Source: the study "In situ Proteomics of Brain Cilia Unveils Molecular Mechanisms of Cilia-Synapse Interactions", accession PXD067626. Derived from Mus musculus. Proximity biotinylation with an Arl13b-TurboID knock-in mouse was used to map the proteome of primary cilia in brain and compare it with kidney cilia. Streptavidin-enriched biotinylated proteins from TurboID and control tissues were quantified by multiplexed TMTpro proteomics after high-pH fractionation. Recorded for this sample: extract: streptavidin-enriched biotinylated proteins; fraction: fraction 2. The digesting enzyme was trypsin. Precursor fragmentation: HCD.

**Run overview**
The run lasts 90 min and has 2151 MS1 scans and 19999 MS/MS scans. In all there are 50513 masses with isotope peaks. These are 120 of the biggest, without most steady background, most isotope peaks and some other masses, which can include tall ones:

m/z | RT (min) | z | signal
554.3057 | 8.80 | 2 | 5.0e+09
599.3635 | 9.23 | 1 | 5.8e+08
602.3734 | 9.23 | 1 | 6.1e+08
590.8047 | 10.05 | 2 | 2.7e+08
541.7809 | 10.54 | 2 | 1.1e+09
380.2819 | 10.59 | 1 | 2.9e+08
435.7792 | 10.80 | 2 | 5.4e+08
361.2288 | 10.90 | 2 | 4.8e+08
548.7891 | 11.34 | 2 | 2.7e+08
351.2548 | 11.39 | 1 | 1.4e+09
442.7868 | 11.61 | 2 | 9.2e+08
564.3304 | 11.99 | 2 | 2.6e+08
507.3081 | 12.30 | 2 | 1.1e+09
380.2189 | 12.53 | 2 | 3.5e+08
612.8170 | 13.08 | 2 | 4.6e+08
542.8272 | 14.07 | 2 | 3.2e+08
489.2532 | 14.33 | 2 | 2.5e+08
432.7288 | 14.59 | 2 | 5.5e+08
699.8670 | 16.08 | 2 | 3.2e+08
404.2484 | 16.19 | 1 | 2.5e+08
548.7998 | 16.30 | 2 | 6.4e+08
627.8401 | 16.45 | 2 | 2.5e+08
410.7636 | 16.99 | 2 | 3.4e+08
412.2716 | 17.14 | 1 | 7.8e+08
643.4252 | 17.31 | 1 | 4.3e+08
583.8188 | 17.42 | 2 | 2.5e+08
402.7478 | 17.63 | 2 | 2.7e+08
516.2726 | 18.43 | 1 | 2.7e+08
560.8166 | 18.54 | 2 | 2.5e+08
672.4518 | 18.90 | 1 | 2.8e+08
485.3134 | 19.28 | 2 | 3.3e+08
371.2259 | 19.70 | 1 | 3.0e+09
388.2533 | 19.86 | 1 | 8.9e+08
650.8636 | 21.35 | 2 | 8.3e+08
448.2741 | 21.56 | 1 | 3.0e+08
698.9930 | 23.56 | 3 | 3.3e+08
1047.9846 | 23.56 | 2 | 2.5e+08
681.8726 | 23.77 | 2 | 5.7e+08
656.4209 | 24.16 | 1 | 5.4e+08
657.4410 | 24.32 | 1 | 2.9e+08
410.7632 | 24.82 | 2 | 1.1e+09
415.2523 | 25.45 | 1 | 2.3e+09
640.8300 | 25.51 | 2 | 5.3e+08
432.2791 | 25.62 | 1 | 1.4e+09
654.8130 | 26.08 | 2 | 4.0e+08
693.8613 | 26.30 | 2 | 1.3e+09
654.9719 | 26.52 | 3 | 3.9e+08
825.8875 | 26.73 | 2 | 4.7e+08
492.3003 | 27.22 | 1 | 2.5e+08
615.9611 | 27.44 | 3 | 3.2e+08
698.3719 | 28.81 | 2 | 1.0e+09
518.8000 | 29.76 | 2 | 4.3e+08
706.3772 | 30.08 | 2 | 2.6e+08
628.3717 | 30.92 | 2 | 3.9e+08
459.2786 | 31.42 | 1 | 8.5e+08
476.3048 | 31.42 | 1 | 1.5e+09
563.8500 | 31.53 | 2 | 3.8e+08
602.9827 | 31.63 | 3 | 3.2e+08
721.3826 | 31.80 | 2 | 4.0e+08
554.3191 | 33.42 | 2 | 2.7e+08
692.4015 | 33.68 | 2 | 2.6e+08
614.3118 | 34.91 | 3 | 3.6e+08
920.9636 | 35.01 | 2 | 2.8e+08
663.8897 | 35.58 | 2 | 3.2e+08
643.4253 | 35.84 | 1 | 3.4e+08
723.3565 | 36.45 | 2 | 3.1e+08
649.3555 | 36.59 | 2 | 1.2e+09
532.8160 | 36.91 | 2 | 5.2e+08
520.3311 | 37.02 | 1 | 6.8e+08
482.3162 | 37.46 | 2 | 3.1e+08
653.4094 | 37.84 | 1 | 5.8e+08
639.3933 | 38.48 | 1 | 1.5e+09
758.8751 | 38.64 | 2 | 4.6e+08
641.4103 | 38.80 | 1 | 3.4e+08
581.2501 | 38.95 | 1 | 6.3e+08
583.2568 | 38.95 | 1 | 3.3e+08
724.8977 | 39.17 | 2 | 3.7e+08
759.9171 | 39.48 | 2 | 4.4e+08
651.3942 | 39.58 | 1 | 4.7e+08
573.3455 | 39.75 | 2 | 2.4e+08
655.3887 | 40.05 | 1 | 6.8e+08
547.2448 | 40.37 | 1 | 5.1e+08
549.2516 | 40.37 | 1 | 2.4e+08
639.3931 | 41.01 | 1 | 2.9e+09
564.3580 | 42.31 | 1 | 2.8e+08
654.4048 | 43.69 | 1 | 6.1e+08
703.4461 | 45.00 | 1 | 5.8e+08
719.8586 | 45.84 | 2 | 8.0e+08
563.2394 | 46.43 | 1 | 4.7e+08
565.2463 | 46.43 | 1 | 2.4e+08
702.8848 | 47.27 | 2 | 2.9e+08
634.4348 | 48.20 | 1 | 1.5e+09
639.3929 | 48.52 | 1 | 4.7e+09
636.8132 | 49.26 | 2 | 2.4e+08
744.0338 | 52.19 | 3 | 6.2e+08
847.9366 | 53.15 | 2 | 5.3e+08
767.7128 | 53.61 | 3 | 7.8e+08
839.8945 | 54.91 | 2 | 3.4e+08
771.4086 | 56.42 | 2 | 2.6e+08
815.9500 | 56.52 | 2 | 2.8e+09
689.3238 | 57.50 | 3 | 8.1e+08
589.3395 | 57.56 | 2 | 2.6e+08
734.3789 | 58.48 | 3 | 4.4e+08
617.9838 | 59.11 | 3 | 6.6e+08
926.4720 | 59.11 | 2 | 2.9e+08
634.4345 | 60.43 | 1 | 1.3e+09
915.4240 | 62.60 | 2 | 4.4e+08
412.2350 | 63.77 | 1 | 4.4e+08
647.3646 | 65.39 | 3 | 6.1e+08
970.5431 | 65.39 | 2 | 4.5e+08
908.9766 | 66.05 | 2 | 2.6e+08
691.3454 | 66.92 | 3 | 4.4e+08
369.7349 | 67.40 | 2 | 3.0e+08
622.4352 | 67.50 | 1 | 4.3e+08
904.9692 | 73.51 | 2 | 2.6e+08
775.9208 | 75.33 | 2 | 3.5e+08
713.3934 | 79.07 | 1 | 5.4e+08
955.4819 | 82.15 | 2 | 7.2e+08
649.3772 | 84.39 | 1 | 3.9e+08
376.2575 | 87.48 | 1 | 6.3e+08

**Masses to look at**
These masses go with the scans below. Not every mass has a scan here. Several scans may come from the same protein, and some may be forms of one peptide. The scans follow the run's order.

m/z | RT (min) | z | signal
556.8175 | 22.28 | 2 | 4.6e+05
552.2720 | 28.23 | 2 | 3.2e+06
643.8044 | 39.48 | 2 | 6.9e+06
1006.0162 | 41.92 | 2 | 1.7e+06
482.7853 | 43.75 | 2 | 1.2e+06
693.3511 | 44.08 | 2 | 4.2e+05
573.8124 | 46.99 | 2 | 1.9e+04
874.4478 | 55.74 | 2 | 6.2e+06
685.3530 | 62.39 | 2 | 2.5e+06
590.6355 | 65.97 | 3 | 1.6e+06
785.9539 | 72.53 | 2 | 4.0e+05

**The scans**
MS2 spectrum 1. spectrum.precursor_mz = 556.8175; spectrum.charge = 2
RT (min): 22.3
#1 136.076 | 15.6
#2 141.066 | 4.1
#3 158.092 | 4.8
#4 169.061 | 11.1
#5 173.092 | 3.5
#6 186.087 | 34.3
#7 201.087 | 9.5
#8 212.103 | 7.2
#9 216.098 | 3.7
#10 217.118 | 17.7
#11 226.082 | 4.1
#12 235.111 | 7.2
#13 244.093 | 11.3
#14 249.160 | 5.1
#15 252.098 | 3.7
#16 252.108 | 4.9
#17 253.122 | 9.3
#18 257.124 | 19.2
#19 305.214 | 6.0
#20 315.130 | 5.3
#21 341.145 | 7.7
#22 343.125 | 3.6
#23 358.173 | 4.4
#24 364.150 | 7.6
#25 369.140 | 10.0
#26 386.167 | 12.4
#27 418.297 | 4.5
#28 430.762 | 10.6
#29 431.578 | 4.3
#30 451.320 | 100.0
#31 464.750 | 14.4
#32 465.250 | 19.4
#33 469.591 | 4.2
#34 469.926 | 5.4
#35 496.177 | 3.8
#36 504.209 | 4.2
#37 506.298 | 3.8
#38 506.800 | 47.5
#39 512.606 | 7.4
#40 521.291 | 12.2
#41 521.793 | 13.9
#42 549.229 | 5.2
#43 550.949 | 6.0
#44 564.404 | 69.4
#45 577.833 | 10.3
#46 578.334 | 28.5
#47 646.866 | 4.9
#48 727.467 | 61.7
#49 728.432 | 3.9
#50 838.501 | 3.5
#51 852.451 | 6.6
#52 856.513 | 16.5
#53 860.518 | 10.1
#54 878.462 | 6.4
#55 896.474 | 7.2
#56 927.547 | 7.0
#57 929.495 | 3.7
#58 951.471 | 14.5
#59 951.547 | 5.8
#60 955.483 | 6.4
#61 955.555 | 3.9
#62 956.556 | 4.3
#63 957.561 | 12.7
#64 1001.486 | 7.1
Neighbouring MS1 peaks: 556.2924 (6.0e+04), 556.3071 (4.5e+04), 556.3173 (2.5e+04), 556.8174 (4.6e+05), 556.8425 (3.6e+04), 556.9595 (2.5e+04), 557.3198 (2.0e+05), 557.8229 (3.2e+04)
Peaks accounted for:
y1	451.320
y2	564.404
y3	727.467
y4	856.513
y5	927.547
b2	186.087
b3	257.124
b4	386.167
b5	549.229
y4-18	838.501
b2-17	169.061
b4-17	369.140
a2	158.092
a4	358.173
int AE-28	173.092
int AE	201.087
int NAE	315.130
int AEY	364.150
immonium Y	136.076
cleaved tag	305.214
Leading candidate: ANAEYIK(tmtpro), firm
From: Acetyl-CoA carboxylase 1 (Acaca, Q5SWU9) (or a close relative)

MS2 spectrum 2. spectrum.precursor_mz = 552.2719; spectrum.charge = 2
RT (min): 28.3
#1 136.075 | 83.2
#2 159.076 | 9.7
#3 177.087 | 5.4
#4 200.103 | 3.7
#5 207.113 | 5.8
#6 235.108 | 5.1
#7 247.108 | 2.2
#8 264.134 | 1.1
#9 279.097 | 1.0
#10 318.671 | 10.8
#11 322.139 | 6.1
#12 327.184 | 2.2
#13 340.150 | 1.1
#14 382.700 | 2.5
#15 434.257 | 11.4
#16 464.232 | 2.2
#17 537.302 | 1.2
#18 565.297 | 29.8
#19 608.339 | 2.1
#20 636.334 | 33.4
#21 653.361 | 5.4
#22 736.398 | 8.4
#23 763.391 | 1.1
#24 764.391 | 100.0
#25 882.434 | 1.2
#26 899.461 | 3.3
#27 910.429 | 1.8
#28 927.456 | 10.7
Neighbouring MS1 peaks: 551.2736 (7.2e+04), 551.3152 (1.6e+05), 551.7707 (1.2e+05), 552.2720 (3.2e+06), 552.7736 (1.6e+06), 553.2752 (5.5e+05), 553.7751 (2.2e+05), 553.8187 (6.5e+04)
Peaks accounted for:
y2	177.087
y3	340.150
b1	434.257
b2	565.297
b3	636.334
b4	764.391
b5	927.456
y2-18	159.076
y3-18	322.139
b5-17	910.429
a2	537.302
a3	608.339
a4	736.398
a5	899.461
int AQ	200.103
int YA-28	207.113
int YA	235.108
immonium Y	136.075
Leading candidate: (tmtpro)-EMAQYAS, firm
From: Acetyl-CoA carboxylase 1 (Acaca, Q5SWU9)

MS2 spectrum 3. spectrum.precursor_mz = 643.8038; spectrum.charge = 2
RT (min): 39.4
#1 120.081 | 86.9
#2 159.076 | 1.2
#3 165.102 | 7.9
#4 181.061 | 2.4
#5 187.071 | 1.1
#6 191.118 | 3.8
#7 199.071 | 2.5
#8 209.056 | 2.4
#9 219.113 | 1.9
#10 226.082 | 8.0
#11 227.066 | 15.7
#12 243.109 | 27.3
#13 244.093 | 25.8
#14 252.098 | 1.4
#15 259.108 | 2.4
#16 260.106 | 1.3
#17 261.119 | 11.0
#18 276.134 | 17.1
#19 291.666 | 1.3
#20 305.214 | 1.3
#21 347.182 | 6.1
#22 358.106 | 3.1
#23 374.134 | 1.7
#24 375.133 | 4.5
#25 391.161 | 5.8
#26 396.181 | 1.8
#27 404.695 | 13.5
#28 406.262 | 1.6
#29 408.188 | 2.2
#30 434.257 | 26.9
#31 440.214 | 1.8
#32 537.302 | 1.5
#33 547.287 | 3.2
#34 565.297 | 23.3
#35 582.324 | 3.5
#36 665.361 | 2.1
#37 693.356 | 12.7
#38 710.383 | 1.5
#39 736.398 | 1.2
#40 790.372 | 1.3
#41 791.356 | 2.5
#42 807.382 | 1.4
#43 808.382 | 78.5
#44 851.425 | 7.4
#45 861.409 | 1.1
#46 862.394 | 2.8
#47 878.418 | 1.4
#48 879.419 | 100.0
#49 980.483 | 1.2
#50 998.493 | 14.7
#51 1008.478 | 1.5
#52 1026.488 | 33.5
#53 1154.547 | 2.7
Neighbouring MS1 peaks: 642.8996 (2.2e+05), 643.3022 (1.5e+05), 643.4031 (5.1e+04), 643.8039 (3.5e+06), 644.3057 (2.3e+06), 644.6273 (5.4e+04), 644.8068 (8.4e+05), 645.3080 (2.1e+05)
Peaks accounted for:
y2	261.119
y3	408.188
b1	434.257
b2	565.297
b3	693.356
b4	808.382
b5	879.419
b6	1026.488
b7	1154.547
y2-18	243.109
y2-17	244.093
y3-17	391.161
b2-18	547.287
b4-18	790.372
b4-17	791.356
b5-18	861.409
b5-17	862.394
b6-18	1008.478
a1	406.262
a2	537.302
a3	665.361
a5	851.425
a6	998.493
int DA-28	159.076
int DA	187.071
int AF-28	191.118
int AF	219.113
int MQ	260.106
int FQ	276.134
int MQD	375.133
immonium F	120.081
cleaved tag	305.214
Leading candidate: (tmtpro)-EMQDAFQN, firm
From: Sodium/potassium-transporting ATPase subunit alpha-2 (Atp1a2, Q6PIE5)

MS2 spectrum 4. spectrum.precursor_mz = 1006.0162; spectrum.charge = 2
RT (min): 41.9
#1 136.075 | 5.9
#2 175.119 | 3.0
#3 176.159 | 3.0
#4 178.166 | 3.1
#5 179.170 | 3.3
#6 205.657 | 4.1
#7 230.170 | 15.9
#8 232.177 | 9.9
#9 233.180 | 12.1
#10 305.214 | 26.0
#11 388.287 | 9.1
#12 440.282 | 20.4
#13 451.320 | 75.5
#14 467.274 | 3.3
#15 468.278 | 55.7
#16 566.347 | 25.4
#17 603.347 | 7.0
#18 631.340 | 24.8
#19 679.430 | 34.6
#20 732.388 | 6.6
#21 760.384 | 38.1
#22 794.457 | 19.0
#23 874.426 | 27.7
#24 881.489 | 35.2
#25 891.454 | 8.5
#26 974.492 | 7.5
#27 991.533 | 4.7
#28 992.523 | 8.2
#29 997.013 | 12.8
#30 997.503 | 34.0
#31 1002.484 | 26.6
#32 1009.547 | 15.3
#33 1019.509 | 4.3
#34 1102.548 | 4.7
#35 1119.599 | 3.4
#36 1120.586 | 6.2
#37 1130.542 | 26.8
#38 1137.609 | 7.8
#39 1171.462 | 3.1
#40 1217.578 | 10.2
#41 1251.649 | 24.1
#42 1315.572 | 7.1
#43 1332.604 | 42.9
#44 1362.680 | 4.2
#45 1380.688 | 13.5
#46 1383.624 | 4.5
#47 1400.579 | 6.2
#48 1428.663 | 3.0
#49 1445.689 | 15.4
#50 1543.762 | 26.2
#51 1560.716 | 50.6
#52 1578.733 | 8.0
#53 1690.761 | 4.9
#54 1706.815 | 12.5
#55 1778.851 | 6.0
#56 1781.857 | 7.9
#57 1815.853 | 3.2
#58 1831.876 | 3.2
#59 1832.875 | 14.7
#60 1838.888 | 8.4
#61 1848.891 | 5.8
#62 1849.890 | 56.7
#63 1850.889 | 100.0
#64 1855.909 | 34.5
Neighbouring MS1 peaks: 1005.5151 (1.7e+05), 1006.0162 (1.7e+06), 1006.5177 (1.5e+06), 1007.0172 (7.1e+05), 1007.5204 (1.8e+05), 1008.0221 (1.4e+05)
Peaks accounted for:
y1	451.320
y2	566.347
y3	679.430
y4	794.457
y5	881.489
y6	1009.547
y7	1137.609
y8	1251.649
y9	1380.688
y10	1543.762
b1	468.278
b2	631.340
b3	760.384
b4	874.426
b5	1002.484
b6	1130.542
b7	1217.578
b8	1332.604
b9	1445.689
b10	1560.716
y6-18	991.533
y6-17	992.523
y7-18	1119.599
y7-17	1120.586
y9-18	1362.680
b8-17	1315.572
b9-17	1428.663
a1	440.282
a2	603.347
a3	732.388
a5	974.492
a6	1102.548
precursor-18^2	997.013
precursor-17^2	997.503
immonium Y	136.075
cleaved tag	305.214
Leading candidate: (tmtpro)-YYENQQSDLDK(tmtpro), firm
From: NADP-dependent malic enzyme, mitochondrial (Me3, Q8BMF3)

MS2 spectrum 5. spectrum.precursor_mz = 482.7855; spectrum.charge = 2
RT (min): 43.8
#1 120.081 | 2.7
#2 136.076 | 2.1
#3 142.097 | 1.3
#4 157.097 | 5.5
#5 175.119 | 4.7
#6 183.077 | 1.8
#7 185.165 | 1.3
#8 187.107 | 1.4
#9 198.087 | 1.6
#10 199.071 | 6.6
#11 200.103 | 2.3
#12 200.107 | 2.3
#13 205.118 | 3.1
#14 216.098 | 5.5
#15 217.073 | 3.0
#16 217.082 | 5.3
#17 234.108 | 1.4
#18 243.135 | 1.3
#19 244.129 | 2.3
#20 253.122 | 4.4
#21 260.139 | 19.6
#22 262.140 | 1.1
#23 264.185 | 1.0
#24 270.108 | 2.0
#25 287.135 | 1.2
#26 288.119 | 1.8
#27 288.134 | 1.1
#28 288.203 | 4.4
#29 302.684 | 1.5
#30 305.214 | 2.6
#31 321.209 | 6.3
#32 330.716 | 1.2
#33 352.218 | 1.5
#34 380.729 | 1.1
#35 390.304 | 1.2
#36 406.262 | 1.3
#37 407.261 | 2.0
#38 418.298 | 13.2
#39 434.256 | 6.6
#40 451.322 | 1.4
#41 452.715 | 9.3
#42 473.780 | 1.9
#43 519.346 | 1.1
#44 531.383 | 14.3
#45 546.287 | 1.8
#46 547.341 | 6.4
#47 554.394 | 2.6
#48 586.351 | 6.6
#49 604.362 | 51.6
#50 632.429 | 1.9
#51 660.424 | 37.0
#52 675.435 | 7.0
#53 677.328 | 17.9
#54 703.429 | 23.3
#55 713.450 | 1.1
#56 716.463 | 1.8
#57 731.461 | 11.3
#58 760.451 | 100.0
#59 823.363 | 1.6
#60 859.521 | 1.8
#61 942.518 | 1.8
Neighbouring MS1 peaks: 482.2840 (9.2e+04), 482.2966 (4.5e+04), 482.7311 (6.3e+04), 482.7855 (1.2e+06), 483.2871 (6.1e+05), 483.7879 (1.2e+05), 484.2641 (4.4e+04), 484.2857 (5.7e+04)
Peaks accounted for:
y2	205.118
y3	262.140
b1	434.256
b2	547.341
b3	604.362
b4	703.429
b5	760.451
b6	859.521
y2-18	187.107
y3-18	244.129
b3-18	586.351
a1	406.262
a2	519.346
a4	675.435
precursor-18^2	473.780
int GV	157.097
cleaved tag	305.214
Leading candidate: (tmtpro)-ELGVGVS, firm
From: Chitinase domain-containing protein 1 (Chid1, Q922Q9) (or a close relative)

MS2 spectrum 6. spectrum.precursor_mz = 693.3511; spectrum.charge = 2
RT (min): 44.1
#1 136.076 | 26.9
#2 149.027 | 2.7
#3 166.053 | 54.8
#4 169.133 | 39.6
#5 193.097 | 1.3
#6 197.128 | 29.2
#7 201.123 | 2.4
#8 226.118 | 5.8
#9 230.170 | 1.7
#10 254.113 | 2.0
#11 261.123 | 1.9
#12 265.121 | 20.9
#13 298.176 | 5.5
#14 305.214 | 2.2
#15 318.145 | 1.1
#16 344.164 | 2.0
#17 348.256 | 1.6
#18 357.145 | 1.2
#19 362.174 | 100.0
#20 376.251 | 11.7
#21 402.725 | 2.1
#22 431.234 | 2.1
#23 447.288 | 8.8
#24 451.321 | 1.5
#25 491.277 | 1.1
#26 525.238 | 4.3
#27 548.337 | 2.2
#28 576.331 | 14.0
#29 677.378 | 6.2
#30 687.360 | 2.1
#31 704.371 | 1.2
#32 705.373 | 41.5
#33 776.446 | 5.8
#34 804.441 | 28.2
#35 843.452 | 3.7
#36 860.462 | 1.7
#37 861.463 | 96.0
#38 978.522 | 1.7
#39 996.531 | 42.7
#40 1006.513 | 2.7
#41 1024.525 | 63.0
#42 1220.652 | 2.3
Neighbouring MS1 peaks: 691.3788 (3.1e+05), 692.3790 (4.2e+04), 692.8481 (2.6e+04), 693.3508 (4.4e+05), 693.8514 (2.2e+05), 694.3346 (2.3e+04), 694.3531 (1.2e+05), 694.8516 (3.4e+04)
Peaks accounted for:
y1	166.053
y2	265.121
y3	362.174
y4	525.238
b1	376.251
b2	447.288
b3	576.331
b4	705.373
b5	804.441
b6	861.463
b7	1024.525
b9	1220.652
y2-64	201.123
y3-64	298.176
y3-18	344.164
b4-18	687.360
b6-18	843.452
b7-18	1006.513
a1	348.256
a3	548.337
a4	677.378
a5	776.446
a7	996.531
int PV-28	169.133
int PV	197.128
int YP	261.123
int GYP	318.145
immonium Y	136.076
cleaved tag	305.214
Leading candidate: (tmtpro)-AAEEVGYPVM(ox), firm
From: Acetyl-CoA carboxylase 1 (Acaca, Q5SWU9)

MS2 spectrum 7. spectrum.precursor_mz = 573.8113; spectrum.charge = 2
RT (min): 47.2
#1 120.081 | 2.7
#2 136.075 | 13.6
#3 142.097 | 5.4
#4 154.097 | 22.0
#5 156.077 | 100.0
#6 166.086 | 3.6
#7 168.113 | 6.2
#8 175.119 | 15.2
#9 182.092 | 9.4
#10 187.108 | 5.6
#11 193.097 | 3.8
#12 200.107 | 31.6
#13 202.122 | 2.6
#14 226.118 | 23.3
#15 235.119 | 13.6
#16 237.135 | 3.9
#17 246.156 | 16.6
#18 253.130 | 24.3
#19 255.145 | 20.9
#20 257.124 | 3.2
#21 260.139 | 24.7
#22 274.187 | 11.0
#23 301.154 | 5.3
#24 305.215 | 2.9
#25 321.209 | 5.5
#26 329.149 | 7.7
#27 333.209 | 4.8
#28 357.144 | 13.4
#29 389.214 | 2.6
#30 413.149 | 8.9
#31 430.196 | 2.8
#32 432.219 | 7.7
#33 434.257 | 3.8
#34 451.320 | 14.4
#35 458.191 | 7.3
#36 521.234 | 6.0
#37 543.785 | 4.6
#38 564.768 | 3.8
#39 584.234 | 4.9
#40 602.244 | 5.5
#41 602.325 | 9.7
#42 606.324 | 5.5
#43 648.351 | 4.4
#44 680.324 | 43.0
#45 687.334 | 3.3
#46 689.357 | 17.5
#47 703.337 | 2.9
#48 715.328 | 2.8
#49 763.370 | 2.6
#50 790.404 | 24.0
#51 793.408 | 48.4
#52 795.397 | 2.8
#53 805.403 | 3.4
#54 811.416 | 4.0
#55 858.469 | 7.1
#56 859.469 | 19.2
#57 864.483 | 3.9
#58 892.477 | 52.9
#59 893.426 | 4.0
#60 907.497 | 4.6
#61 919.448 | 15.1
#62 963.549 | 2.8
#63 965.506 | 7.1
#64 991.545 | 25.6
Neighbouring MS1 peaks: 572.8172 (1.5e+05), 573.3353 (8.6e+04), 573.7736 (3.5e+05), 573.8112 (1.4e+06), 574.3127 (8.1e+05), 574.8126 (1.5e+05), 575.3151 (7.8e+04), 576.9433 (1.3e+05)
Peaks accounted for:
y1	156.077
y2	255.145
b1	434.257
b3	680.324
b4	793.408
b5	892.477
b6	991.545
y2-18	237.135
a5	864.483
a6	963.549
cleaved tag	305.215
Leading candidate: (tmtpro)-EMDIVVH, good
From: Vacuolar protein sorting-associated protein 26B (Vps26b, Q8C0E2)

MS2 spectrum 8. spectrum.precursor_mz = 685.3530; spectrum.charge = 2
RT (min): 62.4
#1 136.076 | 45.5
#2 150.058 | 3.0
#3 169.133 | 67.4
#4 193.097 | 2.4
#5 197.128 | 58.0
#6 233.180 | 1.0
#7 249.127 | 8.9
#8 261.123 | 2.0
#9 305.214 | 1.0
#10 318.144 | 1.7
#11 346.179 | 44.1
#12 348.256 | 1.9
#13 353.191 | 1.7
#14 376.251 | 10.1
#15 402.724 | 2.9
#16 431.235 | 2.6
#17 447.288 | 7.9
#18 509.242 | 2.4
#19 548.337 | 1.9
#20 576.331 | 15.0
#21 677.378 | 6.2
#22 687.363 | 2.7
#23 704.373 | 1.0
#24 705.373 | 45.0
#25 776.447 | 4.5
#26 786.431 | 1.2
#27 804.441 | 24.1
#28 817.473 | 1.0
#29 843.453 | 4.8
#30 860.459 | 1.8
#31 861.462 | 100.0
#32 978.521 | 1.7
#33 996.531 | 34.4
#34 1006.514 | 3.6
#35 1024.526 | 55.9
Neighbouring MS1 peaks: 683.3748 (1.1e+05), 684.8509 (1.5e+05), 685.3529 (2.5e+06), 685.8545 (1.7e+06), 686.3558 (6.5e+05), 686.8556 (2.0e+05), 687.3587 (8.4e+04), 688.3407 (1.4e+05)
Relative to scan 6, this peptide measures about 16.00 Da lighter. Shared peaks include that scan's b1, b2, b3, b4, b5, b6 and b7. Shifted by that mass: that scan's y1 to 150.058, y2 to 249.127, y3 to 346.179, y4 to 509.242.
Peaks accounted for:
y1	150.058
y2	249.127
y3	346.179
y4	509.242
b1	376.251
b2	447.288
b3	576.331
b4	705.373
b5	804.441
b6	861.462
b7	1024.526
b4-18	687.363
b5-18	786.431
b6-18	843.453
b7-18	1006.514
a1	348.256
a3	548.337
a4	677.378
a5	776.447
a7	996.531
int PV-28	169.133
int PV	197.128
int YP	261.123
int GYP	318.144
immonium Y	136.076
cleaved tag	305.214
Leading candidate: (tmtpro)-AAEEVGYPVM, firm
From: Acetyl-CoA carboxylase 1 (Acaca, Q5SWU9)

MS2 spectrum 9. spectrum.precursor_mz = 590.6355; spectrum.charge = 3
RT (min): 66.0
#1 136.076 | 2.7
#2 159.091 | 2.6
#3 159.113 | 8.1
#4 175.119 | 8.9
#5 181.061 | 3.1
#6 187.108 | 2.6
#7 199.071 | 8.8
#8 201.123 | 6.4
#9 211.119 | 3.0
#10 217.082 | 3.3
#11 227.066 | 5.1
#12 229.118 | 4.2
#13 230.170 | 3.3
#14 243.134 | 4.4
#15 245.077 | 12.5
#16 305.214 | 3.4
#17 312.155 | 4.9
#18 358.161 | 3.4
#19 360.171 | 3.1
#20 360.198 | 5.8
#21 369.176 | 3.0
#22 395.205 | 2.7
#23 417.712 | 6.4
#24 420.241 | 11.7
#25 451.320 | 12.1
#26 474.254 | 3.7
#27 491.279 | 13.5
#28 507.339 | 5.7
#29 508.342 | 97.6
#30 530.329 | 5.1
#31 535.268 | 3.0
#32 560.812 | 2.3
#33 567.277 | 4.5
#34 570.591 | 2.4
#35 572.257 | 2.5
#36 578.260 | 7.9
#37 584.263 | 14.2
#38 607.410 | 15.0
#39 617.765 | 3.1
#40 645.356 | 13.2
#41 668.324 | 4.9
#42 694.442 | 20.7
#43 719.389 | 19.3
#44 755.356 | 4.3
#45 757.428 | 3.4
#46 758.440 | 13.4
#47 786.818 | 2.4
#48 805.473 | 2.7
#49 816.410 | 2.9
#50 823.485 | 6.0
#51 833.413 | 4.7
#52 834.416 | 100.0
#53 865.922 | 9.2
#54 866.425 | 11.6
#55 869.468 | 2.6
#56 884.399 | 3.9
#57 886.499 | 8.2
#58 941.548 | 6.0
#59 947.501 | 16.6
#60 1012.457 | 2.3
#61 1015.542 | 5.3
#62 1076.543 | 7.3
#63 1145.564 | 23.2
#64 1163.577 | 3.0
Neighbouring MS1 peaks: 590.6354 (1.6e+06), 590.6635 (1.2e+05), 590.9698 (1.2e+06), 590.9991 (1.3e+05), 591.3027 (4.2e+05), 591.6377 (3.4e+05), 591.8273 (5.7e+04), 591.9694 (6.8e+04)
Peaks accounted for:
y1	175.119
y4	530.329
y5	645.356
y6	758.440
y7	886.499
y8	1015.542
b1	420.241
b2	567.277
b3	668.324
b4	755.356
b5	884.399
b6	1012.457
y7-17	869.468
cleaved tag	305.214
Leading candidate: (tmtpro)-DM(ox)TSEQLDEILR, good
From: Sodium/potassium-transporting ATPase subunit alpha-2 (Atp1a2, Q6PIE5)
Probable second peptide in the scan: (tmtpro)-DAVEDLESVGK(tmtpro)/3 at m/z 590.66, with y1 451.320, b2 491.279, y2 508.342, y3 607.410, y4 694.442, b4 719.389, y5 823.485, b5 834.416, b6 947.501, b7 1076.543, b8 1163.577

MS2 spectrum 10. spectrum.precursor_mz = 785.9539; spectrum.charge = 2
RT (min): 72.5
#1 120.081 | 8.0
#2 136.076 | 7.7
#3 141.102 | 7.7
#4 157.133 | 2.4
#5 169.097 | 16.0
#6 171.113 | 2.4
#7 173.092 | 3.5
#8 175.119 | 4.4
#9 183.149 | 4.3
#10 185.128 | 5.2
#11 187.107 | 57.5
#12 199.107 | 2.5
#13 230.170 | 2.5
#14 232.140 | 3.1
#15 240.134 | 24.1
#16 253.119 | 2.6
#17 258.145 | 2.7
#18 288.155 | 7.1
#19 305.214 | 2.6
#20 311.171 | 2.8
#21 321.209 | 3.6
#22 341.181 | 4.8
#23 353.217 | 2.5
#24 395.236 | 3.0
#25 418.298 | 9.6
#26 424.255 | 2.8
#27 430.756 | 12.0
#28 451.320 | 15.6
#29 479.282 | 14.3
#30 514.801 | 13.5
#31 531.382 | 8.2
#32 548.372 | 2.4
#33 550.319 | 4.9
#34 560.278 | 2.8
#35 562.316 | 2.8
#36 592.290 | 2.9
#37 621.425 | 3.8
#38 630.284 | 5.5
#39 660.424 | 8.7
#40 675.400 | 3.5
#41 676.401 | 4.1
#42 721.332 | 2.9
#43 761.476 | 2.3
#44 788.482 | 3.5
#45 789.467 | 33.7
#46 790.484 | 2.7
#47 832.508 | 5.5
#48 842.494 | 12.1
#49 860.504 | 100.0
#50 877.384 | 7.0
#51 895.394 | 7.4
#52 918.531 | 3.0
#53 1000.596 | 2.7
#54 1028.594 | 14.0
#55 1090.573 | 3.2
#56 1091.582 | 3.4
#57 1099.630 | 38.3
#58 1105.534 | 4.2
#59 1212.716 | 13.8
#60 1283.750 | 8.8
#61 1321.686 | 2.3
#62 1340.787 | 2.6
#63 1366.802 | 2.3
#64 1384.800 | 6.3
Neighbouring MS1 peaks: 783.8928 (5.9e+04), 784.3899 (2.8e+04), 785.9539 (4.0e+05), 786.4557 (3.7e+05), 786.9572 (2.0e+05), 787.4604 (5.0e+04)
Peaks accounted for:
y2	187.107
y3	288.155
b1	418.298
b2	531.382
b3	660.424
b4	789.467
b5	860.504
b7	1028.594
b8	1099.630
b9	1212.716
b10	1283.750
b11	1384.800
y2-18	169.097
y4-18	341.181
b5-18	842.494
a4	761.476
a5	832.508
a7	1000.596
int AI-28	157.133
int TP-28	171.113
int AT	173.092
int AI	185.128
int TP	199.107
int APA	240.134
int APAA	311.171
int PAAI	353.217
int PAAIA	424.255
cleaved tag	305.214
Leading candidate: (tmtpro)-IIEEAPAAIATPA, firm
From: Acetyl-CoA carboxylase 1 (Acaca, Q5SWU9)

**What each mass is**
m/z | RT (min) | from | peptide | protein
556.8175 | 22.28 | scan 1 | ANAEYIK(tmtpro) | Acaca (or a close relative)
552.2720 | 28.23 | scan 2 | (tmtpro)-EMAQYAS | Acaca
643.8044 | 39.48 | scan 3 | (tmtpro)-EMQDAFQN | Atp1a2
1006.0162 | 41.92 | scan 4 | (tmtpro)-YYENQQSDLDK(tmtpro) | Me3
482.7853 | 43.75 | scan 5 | (tmtpro)-ELGVGVS | Chid1 (or a close relative)
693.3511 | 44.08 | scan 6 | (tmtpro)-AAEEVGYPVM(ox) | Acaca
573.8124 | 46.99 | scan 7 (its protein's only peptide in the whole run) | (tmtpro)-EMDIVVH | Vps26b (rests on one peptide)
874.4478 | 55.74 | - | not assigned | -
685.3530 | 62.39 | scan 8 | (tmtpro)-AAEEVGYPVM | Acaca
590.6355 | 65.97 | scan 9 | (tmtpro)-DM(ox)TSEQLDEILR | Atp1a2
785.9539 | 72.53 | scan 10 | (tmtpro)-IIEEAPAAIATPA | Acaca

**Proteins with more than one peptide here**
- Scans 1, 2, 6, 8 and 10: 4 peptides of Acetyl-CoA carboxylase 1 (Acaca, Q5SWU9). These scans cover residues 163-169, 299-308, 386-398 and 920-926 of its 2345 residues. 1 of the peptides could also come from a close relative.
- Scans 3 and 9: 2 peptides of Sodium/potassium-transporting ATPase subunit alpha-2 (Atp1a2, Q6PIE5). These scans cover residues 530-537 and 669-680 of its 1020 residues.